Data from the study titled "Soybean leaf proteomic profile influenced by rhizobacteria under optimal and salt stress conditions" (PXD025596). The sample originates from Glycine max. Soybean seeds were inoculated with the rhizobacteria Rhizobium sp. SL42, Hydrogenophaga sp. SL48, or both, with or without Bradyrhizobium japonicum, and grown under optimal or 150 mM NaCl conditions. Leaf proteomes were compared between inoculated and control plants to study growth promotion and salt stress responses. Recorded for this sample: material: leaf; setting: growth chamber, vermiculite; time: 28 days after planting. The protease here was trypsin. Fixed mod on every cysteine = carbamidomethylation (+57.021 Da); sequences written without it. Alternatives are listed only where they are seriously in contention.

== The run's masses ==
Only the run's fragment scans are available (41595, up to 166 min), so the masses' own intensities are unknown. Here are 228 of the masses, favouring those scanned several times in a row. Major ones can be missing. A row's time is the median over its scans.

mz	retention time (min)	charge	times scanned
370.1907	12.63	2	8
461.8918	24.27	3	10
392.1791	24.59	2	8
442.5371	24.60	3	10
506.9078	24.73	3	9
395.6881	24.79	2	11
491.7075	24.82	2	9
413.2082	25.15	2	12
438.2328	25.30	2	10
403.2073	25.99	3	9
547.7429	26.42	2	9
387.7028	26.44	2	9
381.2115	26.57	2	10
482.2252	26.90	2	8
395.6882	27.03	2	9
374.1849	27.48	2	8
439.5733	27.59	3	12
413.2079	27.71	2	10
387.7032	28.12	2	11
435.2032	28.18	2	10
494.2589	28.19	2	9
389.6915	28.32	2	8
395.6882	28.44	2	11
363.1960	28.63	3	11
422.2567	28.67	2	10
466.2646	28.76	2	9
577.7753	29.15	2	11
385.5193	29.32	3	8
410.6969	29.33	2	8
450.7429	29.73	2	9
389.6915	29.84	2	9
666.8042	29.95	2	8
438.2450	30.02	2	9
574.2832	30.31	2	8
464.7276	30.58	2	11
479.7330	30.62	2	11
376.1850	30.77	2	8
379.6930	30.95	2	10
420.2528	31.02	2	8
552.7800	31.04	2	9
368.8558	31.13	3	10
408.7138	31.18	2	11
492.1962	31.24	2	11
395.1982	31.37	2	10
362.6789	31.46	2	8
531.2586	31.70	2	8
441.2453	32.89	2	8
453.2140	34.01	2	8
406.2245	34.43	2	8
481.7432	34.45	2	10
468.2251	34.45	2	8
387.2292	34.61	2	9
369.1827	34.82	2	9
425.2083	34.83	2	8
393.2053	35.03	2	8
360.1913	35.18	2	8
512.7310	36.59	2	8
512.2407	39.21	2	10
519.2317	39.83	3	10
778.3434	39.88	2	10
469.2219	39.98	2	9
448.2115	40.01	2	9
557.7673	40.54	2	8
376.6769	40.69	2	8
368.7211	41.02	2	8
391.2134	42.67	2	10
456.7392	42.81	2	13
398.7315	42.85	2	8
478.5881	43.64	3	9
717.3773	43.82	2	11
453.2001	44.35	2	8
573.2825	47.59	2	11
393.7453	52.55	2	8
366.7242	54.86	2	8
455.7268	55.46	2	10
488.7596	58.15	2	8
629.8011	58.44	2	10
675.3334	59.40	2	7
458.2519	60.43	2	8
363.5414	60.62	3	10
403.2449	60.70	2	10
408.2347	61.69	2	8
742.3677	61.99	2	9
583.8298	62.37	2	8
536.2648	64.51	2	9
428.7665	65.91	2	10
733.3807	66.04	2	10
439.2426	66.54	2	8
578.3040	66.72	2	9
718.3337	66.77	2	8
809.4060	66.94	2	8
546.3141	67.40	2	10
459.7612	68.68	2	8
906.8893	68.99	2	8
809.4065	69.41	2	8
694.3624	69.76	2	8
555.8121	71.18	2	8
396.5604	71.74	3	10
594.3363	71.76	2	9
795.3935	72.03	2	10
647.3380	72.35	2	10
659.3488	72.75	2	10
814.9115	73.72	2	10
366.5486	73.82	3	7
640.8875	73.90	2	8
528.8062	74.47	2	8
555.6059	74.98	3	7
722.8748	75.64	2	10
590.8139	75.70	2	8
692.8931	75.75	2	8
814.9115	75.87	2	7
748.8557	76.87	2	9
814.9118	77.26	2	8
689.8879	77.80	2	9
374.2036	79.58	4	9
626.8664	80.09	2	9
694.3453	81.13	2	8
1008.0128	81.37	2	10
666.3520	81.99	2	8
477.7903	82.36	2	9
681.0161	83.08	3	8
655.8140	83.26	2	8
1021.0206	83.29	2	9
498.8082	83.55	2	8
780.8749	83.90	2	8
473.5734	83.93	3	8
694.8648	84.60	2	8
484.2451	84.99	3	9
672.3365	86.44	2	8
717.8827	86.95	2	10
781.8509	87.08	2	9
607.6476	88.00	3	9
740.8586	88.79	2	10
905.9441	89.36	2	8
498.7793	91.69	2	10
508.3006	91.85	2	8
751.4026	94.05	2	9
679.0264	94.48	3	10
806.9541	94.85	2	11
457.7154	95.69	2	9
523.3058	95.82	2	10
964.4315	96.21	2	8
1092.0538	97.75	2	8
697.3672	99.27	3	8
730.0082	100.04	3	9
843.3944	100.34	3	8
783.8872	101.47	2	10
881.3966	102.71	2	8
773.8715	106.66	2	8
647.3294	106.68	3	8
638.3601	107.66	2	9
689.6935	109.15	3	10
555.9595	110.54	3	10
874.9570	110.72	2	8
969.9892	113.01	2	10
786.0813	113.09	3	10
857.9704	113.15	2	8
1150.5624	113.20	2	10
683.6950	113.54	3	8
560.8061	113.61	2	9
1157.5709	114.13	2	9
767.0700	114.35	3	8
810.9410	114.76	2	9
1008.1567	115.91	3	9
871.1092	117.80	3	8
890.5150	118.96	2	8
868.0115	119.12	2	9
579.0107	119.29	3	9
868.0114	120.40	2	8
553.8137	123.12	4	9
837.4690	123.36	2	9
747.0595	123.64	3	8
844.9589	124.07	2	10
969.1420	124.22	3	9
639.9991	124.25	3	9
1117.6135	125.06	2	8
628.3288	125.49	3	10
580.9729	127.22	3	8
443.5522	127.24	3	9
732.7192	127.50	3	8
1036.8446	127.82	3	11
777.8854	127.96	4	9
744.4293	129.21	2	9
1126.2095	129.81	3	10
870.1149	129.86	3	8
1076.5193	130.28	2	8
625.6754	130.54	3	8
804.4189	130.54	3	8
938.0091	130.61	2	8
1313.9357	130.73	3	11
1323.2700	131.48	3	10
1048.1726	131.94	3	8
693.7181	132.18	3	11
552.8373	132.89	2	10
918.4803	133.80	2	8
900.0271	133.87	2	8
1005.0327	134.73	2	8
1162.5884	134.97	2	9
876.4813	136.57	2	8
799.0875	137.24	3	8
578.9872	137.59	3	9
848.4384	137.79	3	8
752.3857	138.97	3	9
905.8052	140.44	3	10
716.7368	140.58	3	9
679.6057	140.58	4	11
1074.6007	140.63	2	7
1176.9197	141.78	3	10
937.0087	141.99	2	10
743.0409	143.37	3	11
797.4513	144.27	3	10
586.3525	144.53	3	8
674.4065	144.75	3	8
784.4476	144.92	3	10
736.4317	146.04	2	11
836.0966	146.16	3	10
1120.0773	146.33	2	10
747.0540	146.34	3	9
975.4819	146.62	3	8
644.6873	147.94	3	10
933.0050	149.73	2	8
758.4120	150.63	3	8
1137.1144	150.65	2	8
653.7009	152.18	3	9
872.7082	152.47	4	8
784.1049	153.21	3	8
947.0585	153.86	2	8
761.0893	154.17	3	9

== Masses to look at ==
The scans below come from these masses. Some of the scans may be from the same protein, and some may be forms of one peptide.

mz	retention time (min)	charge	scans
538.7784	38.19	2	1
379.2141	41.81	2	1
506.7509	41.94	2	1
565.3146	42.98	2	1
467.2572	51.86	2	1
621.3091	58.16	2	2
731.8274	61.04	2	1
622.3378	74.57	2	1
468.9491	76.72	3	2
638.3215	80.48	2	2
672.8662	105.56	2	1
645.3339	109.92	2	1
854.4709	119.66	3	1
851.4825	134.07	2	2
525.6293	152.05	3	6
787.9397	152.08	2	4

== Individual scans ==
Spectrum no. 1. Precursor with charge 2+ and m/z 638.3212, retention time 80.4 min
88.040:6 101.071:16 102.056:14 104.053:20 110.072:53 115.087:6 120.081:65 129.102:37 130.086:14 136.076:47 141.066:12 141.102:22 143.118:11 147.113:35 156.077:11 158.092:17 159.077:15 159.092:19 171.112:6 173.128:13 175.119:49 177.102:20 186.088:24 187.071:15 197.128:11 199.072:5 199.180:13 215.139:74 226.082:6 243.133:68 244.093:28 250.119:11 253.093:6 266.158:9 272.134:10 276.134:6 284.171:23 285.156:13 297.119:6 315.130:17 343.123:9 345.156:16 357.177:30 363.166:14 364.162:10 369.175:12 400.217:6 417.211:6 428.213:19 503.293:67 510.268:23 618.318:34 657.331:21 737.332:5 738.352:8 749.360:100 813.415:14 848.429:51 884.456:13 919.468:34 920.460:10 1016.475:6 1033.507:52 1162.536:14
Possible sequences:
1. IENAVMDTLNR: 0.99
Source protein: a variant or close relative of 3-isopropylmalate dehydrogenase (LOC100807689, I1LI32)
Fragment assignments:
imm. D	88.040
imm. E	102.056
imm. M	104.053
internal AV-28	143.118
y1-17	158.092
internal AV	171.112
y1	175.119
internal NA	186.088
a2	215.139
b2	243.133
y2-17	272.134
internal NAV	285.156
internal ENA-18	297.119
internal ENA	315.130
b3	357.177
a4	400.217
b4	428.213
y4	503.293
y5	618.318
y6	749.360
y7	848.429
y8	919.468
y9-17	1016.475
y9	1033.507
Probably mixed in: ADGFAGVFPEHK/2 at m/z 637.81, with y1 147.113, b2 187.071, b3 244.093, y2 284.171, y4 510.268, y5 657.331, y8 884.456

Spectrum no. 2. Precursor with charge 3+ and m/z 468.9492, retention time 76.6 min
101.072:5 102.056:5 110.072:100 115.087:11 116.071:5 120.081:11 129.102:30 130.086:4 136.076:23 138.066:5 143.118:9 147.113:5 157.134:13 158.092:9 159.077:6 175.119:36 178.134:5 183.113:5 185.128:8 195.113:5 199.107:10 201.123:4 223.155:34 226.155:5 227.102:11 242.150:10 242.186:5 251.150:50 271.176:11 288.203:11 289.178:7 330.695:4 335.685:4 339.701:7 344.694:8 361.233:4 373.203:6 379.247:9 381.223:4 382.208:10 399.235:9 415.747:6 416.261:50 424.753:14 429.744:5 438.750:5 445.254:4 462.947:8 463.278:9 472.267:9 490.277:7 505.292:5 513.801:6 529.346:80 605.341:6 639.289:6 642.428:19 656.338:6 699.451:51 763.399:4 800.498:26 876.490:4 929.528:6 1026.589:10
Possible sequences:
1. HLKPETGLLQIR: 0.99
Source protein: 3-isopropylmalate dehydrogenase (LOC100807689, I1LI32)
Fragment assignments:
imm. Q	101.072
imm. E	102.056
imm. H	110.072
y1-17	158.092
internal TG	159.077
y1	175.119
internal PE-28	199.107
a2	223.155
internal KP	226.155
internal PE	227.102
internal LQ	242.150
internal LK	242.186
b2	251.150
y2-17	271.176
y2	288.203
b6-18^2+	344.694
b3-18	361.233
b7-18^2+	373.203
b3	379.247
b7^2+	382.208
y3-17	399.235
y3	416.261
b8-18^2+	429.744
b8^2+	438.750
parent-18^3+	462.947
parent-17^3+	463.278
y9-17^2+	505.292
y9^2+	513.801
y4	529.346
b5	605.341
y5	642.428
y6	699.451
y7	800.498
b8	876.490
y9	1026.589

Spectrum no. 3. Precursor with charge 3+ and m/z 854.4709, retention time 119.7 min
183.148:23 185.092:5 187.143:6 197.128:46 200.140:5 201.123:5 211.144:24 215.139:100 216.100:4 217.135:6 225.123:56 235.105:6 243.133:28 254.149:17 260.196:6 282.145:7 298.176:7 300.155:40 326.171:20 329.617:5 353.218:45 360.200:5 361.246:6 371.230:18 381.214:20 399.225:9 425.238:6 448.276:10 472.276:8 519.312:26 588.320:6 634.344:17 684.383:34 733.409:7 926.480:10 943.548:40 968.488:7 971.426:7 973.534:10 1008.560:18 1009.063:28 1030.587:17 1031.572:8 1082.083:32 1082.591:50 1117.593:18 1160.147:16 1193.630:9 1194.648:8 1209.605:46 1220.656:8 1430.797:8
Possible sequences:
1. ELGVFANLRPATVYSPLVDASTLK: 0.99
Source protein: 3-isopropylmalate dehydrogenase (LOC100807689, I1LI32)
Fragment assignments:
internal PL-28	183.148
internal SP	185.092
internal TV	201.123
internal PL	211.144
a2	215.139
b2-18	225.123
b2	243.133
y2	260.196
b3-18	282.145
internal SPL	298.176
b3	300.155
y3	361.246
a4	371.230
b4-18	381.214
b4	399.225
internal PLVD	425.238
y4	448.276
y9^2+	472.276
y5	519.312
y11-18^2+	588.320
y6	634.344
y7	733.409
y9	943.548
y19^2+	1008.560
y19^2+ M+1	1009.063
y10	1030.587
y20^2+	1082.083
y20^2+ M+1	1082.591
y22^2+	1160.147
y11	1193.630

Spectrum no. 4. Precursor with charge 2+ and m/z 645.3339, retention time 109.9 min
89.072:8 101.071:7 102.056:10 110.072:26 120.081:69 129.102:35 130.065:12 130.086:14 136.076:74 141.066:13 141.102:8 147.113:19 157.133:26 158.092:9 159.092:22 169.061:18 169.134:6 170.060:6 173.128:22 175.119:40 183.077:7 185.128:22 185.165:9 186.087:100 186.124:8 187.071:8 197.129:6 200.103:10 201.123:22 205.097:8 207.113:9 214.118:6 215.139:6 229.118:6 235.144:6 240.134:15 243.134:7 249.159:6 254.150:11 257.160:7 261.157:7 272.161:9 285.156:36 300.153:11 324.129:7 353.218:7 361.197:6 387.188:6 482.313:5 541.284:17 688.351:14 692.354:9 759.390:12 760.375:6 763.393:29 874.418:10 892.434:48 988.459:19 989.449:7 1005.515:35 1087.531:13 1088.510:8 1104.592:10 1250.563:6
Possible sequences:
1. ANVLEASMLWR: 0.90
Source protein: 3-isopropylmalate dehydrogenase (LOC100807689, I1LI32)
Fragment assignments:
imm. E	102.056
a2	158.092
imm. W	159.092
b2-17	169.061
y1	175.119
b2	186.087
a3	257.160
b3	285.156
y2	361.197
y5	692.354
y6	763.393
y7-18	874.418
y7	892.434
y8	1005.515
y9	1104.592
Probably mixed in: LASLADLYVNDAFGTAHR/3 at m/z 645.33, with b2 185.128, b3 272.161, y5 541.284, y6 688.351, y7 759.390, y9 988.459, y10 1087.531

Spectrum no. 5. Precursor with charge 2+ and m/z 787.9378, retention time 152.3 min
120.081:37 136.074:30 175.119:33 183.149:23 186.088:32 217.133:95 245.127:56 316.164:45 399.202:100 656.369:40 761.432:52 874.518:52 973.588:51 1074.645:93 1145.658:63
Possible sequences:
1. ANPFATVLSAAMLLR: 0.99
Source protein: 3-isopropylmalate dehydrogenase (LOC100807689, I1LI32)
Fragment assignments:
imm. F	120.081
y1	175.119
b2	186.088
internal PF-28	217.133
internal PF	245.127
internal PFA	316.164
y7	761.432
y8	874.518
y9	973.588
y10	1074.645
y11	1145.658

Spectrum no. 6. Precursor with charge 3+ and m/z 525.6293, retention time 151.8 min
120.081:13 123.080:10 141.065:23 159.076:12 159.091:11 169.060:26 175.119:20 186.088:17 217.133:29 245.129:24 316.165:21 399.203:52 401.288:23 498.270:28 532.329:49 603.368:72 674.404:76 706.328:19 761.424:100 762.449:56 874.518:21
Same neutral mass as scan 5, in a different charge state. Recurring here: scan 5's b2, y1 and y8.
Possible sequences:
1. ANPFATVLSAAMLLR: 0.99
Source protein: 3-isopropylmalate dehydrogenase (LOC100807689, I1LI32)
Fragment assignments:
imm. F	120.081
internal SA-18	141.065
internal SA	159.076
b2-17	169.060
y1	175.119
b2	186.088
internal PF-28	217.133
internal PF	245.129
internal PFA	316.165
y3	401.288
y4	532.329
y5	603.368
y6	674.404
y8	874.518

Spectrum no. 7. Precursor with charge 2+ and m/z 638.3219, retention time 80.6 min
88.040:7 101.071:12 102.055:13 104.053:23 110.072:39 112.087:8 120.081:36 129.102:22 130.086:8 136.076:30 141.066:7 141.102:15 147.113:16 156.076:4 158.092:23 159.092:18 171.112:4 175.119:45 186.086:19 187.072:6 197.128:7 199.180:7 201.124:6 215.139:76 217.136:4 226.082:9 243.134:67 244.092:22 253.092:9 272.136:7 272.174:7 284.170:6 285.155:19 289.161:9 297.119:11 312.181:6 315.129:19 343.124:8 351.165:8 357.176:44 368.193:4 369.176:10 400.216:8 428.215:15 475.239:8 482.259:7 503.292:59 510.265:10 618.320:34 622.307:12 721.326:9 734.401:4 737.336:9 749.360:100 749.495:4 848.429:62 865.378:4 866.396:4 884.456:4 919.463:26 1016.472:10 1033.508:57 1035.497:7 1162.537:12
Same precursor as scan 1 and at about the same time. Shared peaks include that scan's b4, y1, y4, y5, y6, y7, y8 and y9.
Possible sequences:
1. IENAVMDTLNR: 0.99
Source protein: a variant or close relative of 3-isopropylmalate dehydrogenase (LOC100807689, I1LI32)
Fragment assignments:
imm. D	88.040
imm. E	102.055
imm. M	104.053
imm. R-17	112.087
y1-17	158.092
internal AV	171.112
y1	175.119
internal NA	186.086
a2	215.139
internal EN-18	226.082
b2	243.134
internal EN	244.092
y2-17	272.136
internal NAV	285.155
y2	289.161
internal ENA-18	297.119
internal ENA	315.129
b3	357.176
a4	400.216
b4	428.215
y4	503.292
y5	618.320
y6	749.360
y7	848.429
y8	919.463
y9	1033.508

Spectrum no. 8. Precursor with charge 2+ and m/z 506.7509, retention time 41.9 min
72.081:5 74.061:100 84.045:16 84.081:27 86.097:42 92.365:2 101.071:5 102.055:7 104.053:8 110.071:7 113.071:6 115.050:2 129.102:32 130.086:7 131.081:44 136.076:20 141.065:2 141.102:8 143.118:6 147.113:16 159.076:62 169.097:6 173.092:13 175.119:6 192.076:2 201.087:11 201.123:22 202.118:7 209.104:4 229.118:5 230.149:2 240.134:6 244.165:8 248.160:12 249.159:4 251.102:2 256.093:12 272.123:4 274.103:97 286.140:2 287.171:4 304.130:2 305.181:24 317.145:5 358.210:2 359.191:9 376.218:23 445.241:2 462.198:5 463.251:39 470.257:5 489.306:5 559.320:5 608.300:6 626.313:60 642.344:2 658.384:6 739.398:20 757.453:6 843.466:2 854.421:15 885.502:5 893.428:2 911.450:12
Possible sequences:
1. TGDIYSAGTK: 0.99
Source protein: 3-isopropylmalate dehydrogenase (LOC100807689, I1LI32)
Fragment assignments:
a1	74.061
imm. K-17	84.081
imm. L/I	86.097
y1-18	129.102
y1-17	130.086
a2	131.081
imm. Y	136.076
b2-18	141.065
y1	147.113
b2	159.076
internal DI-28	201.123
internal DI	229.118
y2-18	230.149
y2	248.160
internal YS	251.102
b3-18	256.093
b3	274.103
internal GDI	286.140
y3-18	287.171
y3	305.181
internal SAGT	317.145
y4-18	358.210
y4-17	359.191
y4	376.218
y5-18	445.241
y5	463.251
y6-18	608.300
y6	626.313
y7	739.398
y8	854.421
y9-18	893.428
y9	911.450

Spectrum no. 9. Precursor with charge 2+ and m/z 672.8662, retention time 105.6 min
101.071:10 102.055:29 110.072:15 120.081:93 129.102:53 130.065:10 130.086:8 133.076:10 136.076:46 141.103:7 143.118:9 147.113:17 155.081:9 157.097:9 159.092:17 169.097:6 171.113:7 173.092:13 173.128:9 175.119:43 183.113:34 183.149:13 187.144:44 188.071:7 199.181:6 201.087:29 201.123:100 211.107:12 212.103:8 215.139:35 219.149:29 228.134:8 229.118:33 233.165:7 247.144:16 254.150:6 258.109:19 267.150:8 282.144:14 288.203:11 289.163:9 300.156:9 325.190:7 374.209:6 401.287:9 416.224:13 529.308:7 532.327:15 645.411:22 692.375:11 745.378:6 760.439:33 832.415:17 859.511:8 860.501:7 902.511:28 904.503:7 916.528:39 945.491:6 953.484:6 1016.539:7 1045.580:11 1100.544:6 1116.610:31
Possible sequences:
1. EVAEGVDIMLIR: 0.99
Source protein: 3-isopropylmalate dehydrogenase (LOC100807689, I1LI32)
Fragment assignments:
a1	102.055
y1	175.119
a2	201.123
b2-18	211.107
b2	229.118
internal AEG	258.109
b3-18	282.144
y2	288.203
b3	300.156
y3	401.287
y4	532.327
y5	645.411
y6	760.439
y7	859.511
y8	916.528
y9	1045.580
y10	1116.610

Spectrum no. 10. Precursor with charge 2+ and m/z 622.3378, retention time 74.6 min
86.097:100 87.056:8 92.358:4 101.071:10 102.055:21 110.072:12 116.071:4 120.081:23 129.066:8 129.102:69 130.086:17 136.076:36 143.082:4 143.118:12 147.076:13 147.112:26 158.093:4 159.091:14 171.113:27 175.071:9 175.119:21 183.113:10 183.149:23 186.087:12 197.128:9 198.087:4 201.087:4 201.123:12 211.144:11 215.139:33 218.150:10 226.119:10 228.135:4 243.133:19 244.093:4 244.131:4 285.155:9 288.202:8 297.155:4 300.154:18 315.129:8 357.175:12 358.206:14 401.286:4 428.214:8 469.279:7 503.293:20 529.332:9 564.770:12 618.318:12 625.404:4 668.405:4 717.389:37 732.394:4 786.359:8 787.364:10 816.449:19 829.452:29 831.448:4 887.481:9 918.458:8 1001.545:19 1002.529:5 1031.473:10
Possible sequences:
1. IENAVVDTLNR: 0.98
Source protein: 3-isopropylmalate dehydrogenase (LOC100807689, I1LI32)
Fragment assignments:
imm. L/I	86.097
imm. N	87.056
imm. E	102.055
y1-17	158.093
y1	175.119
a2	215.139
b2	243.133
internal NAV	285.155
internal ENA	315.129
b3	357.175
b4	428.214
y4	503.293
y5	618.318
y6	717.389
y7	816.449
y8	887.481
y9	1001.545

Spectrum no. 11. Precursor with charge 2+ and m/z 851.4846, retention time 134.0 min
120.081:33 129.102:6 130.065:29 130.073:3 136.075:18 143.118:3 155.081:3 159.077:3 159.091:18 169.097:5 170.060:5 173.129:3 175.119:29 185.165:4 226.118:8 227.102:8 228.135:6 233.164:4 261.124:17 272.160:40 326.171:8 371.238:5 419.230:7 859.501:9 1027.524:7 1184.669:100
Possible sequences:
1. SALFVPEVPFEVLVR: 0.90
Source protein: Dynamin-related protein 3A (LOC100807752, I1M2M2)
Fragment assignments:
imm. F	120.081
b2	159.077
y1	175.119
internal PE	227.102
b3	272.160
internal VPE	326.171
b4	419.230
y7	859.501
y10	1184.669

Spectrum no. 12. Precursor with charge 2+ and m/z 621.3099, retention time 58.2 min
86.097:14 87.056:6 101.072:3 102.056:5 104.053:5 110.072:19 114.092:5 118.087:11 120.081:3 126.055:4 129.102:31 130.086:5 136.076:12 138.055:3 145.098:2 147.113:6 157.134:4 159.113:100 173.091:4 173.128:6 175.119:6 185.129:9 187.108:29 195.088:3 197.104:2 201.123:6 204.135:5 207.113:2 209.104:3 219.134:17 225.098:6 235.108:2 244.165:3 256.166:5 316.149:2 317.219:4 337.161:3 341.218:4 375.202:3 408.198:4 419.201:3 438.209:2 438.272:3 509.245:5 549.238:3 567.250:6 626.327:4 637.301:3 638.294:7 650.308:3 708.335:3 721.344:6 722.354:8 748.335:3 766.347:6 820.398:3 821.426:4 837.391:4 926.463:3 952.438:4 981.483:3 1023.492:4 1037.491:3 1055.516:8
Possible sequences:
1. SVESNVHAGAATV: 0.99
Source protein: 3-isopropylmalate dehydrogenase (LOC100807689, I1LI32)
Fragment assignments:
imm. N	87.056
imm. E	102.056
imm. H	110.072
y1	118.087
internal AT-28	145.098
a2	159.113
internal AT	173.091
b2	187.108
y2-18	201.123
internal HA	209.104
y2	219.134
b3	316.149
internal HAGA	337.161
internal SNVH	438.209
y7	626.327
y9-18	821.426
y10	926.463
b10	952.438
b11	1023.492
y11-18	1037.491
y11	1055.516

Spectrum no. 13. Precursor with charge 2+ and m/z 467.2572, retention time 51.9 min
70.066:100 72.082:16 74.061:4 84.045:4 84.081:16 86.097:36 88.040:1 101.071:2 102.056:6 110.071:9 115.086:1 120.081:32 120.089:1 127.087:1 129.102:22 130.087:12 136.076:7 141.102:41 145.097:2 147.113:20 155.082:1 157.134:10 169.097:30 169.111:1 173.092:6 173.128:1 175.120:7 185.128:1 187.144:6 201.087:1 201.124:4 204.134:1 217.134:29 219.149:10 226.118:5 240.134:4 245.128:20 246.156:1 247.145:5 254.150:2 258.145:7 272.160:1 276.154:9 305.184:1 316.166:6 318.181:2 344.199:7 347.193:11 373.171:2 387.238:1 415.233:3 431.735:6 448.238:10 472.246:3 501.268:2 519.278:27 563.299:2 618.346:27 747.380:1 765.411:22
Possible sequences:
1. APFVATAEK: 0.99
Source protein: HMG box domain-containing protein (GLYMA_09G198300, I1L4Q5)
Fragment assignments:
imm. P	70.066
imm. V	72.082
imm. T	74.061
imm. E-18	84.045
imm. K-17	84.081
imm. E	102.056
imm. F	120.081
y1-18	129.102
y1-17	130.087
a2	141.102
internal AT-28	145.097
y1	147.113
internal AT-18	155.082
b2	169.097
internal AT	173.092
internal AE	201.087
internal PF-28	217.134
internal FV-28	219.149
internal PF	245.128
internal FV	247.145
internal VAT-18	254.150
y2-18	258.145
internal VAT	272.160
y2	276.154
b3	316.166
internal FVA	318.181
internal PFV	344.199
y3	347.193
internal ATAE	373.171
a4	387.238
b4	415.233
y8^2+	431.735
y4	448.238
y5-18	501.268
y5	519.278
y6	618.346
y7	765.411

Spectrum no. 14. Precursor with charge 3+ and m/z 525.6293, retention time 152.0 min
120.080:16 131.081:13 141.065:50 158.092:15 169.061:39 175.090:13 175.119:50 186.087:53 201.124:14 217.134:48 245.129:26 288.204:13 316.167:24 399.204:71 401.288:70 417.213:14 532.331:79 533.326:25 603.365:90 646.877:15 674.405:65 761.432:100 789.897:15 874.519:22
Same precursor as scan 6 and at about the same time. Shared peaks include that scan's b2, y1, y3, y4, y5, y6 and y8.
Possible sequences:
1. ANPFATVLSAAMLLR: 0.99
Source protein: 3-isopropylmalate dehydrogenase (LOC100807689, I1LI32)
Fragment assignments:
imm. F	120.080
a2	158.092
b2-17	169.061
y1	175.119
b2	186.087
internal TV	201.124
internal PF-28	217.134
internal PF	245.129
y2	288.204
internal PFA	316.167
y3	401.288
internal PFAT	417.213
y4	532.331
y5	603.365
y12^2+	646.877
y6	674.405
y7	761.432
y8	874.519

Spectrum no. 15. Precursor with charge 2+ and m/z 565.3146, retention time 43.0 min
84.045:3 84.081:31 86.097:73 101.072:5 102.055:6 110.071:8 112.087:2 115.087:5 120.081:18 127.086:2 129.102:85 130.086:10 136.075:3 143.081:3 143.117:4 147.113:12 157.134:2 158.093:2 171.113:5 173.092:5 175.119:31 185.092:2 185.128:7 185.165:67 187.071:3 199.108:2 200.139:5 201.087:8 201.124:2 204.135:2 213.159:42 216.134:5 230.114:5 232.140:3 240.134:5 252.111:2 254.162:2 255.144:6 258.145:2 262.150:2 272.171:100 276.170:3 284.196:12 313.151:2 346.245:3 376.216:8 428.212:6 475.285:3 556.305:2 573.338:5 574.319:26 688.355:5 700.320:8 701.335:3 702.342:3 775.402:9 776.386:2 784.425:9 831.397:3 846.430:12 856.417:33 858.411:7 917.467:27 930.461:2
Possible sequences:
1. VLAASNPTTQK: 0.99
Source protein: Splicing factor 3B subunit 4 (LOC100791039, I1KZQ2)
Fragment assignments:
imm. Q-17	84.045
imm. K-17	84.081
imm. L/I	86.097
imm. Q	101.072
y1-18	129.102
y1-17	130.086
y1	147.113
a2	185.165
b2	213.159
internal AAS	230.114
y2-17	258.145
b3	284.196
internal NPT	313.151
y3	376.216
internal PTTQ	428.212
b6	556.305
y5	574.319
y6	688.355
y8	846.430
y9	917.467

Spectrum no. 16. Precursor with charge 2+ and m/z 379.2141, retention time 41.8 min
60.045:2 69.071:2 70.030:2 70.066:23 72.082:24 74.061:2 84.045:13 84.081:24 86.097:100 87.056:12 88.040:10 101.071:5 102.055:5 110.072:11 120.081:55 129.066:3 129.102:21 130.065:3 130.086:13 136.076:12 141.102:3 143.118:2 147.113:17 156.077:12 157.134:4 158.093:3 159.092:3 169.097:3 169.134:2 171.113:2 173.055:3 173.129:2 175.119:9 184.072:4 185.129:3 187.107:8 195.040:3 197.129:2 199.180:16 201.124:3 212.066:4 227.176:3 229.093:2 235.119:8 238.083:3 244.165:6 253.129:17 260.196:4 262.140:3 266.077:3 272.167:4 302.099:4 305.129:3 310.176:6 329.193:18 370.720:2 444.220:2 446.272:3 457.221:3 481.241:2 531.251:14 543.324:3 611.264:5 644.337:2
Possible sequences:
1. LLSDGPR: 0.95
Source protein: alpha-amylase (LOC100817238, K7L8M7)
Fragment assignments:
imm. S	60.045
imm. P	70.066
imm. L/I	86.097
imm. D	88.040
y1-17	158.093
y1	175.119
a2	199.180
b2	227.176
y3	329.193
y4	444.220
y5	531.251
y6	644.337

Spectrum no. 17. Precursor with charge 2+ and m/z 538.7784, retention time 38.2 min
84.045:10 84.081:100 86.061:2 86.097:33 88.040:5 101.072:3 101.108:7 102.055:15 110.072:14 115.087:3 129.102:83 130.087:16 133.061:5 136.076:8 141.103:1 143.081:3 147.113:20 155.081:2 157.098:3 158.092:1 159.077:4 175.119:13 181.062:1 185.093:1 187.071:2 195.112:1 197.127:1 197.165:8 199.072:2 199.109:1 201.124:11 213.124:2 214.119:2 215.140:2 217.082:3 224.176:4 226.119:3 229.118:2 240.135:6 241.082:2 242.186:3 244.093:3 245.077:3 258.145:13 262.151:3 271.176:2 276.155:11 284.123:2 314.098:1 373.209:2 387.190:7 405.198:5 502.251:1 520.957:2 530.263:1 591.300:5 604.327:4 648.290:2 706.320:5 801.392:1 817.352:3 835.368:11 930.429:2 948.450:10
Possible sequences:
1. KLEDSVEEK: 0.99
Source protein: alpha-amylase (LOC100817238, K7L8M7)
Fragment assignments:
imm. E-18	84.045
imm. K-17	84.081
imm. L/I	86.097
imm. D	88.040
a1	101.108
imm. E	102.055
y1-18	129.102
y1-17	130.087
y1	147.113
b2-18	224.176
b2	242.186
y2-18	258.145
y2	276.155
y3-18	387.190
y3	405.198
parent-17^2+	530.263
y5	591.300
y6	706.320
b7	801.392
y7-18	817.352
y7	835.368
y8	948.450

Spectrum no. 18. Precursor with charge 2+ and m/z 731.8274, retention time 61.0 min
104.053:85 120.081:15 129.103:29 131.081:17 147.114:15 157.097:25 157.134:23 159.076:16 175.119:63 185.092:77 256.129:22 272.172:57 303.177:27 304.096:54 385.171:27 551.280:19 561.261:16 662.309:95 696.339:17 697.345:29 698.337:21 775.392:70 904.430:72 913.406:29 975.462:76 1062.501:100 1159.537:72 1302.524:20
Possible sequences:
1. MGDPSAEITEEQR: 0.99
Source protein: TPR repeat-containing thioredoxin TDX (LOC100789778, I1KQM0)
Fragment assignments:
imm. M	104.053
internal SA-28	131.081
internal PS-28	157.097
internal SA	159.076
y1	175.119
internal PS	185.092
internal PSA	256.129
y2	303.177
b3	304.096
internal PSAE	385.171
y4	561.261
y5	662.309
y6	775.392
y7	904.430
y8	975.462
y9	1062.501

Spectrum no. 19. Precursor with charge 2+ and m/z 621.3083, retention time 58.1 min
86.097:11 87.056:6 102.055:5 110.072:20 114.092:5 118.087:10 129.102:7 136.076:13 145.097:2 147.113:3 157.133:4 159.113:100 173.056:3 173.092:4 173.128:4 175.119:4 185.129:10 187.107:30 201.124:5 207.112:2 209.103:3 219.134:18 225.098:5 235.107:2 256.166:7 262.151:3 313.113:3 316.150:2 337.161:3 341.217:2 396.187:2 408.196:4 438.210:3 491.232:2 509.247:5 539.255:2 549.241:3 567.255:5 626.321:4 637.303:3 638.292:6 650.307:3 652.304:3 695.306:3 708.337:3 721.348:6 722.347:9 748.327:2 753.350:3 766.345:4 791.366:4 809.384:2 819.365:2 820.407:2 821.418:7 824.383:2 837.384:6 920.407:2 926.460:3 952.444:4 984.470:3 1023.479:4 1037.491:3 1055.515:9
The same precursor as scan 12 and at about the same time. The peaks in common include scan 12's b3, b10, b11, y1, y2, y7, y10 and y11.
Possible sequences:
1. SVESNVHAGAATV: 0.99
Source protein: 3-isopropylmalate dehydrogenase (LOC100807689, I1LI32)
Fragment assignments:
imm. N	87.056
imm. E	102.055
imm. H	110.072
y1	118.087
internal AT-28	145.097
a2	159.113
internal AT	173.092
b2	187.107
y2-18	201.124
internal HA	209.103
y2	219.134
b3	316.150
internal HAGA	337.161
internal SNVH	438.210
y7	626.321
b7	753.350
y9-18	821.418
b8	824.383
y10	926.460
b10	952.444
b11	1023.479
y11-18	1037.491
y11	1055.515

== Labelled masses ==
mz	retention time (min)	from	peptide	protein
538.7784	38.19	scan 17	KLEDSVEEK	alpha-amylase (K7L8M7)
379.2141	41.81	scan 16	LLSDGPR	alpha-amylase (K7L8M7)
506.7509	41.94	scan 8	TGDIYSAGTK	3-isopropylmalate dehydrogenase (I1LI32)
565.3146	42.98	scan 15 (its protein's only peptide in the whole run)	VLAASNPTTQK	Splicing factor 3B subunit 4 (I1KZQ2) (rests on one peptide)
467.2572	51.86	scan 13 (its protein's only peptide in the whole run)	APFVATAEK	HMG box domain-containing protein (I1L4Q5) (rests on one peptide)
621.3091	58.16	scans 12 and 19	SVESNVHAGAATV	3-isopropylmalate dehydrogenase (I1LI32)
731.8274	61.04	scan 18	MGDPSAEITEEQR	TPR repeat-containing thioredoxin TDX (I1KQM0)
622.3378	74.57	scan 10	IENAVVDTLNR	3-isopropylmalate dehydrogenase (I1LI32)
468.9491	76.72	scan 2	HLKPETGLLQIR	3-isopropylmalate dehydrogenase (I1LI32)
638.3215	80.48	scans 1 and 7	IENAVMDTLNR	a variant or close relative of 3-isopropylmalate dehydrogenase (I1LI32)
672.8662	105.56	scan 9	EVAEGVDIMLIR	3-isopropylmalate dehydrogenase (I1LI32)
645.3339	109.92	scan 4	ANVLEASMLWR	3-isopropylmalate dehydrogenase (I1LI32)
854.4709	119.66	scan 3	ELGVFANLRPATVYSPLVDASTLK	3-isopropylmalate dehydrogenase (I1LI32)
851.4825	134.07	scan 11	SALFVPEVPFEVLVR	Dynamin-related protein 3A (I1M2M2)
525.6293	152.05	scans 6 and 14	ANPFATVLSAAMLLR	3-isopropylmalate dehydrogenase (I1LI32)
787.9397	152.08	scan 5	ANPFATVLSAAMLLR	3-isopropylmalate dehydrogenase (I1LI32)

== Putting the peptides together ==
- Scans 1, 2, 3, 4, 5, 6, 7, 8, 9, 10, 12, 14 and 19: 9 peptides of 3-isopropylmalate dehydrogenase (LOC100807689, I1LI32) or of its close relatives.
- Scans 16 and 17: 2 peptides of alpha-amylase (LOC100817238, K7L8M7). These scans cover residues 145-153 and 453-459 of its 957 residues.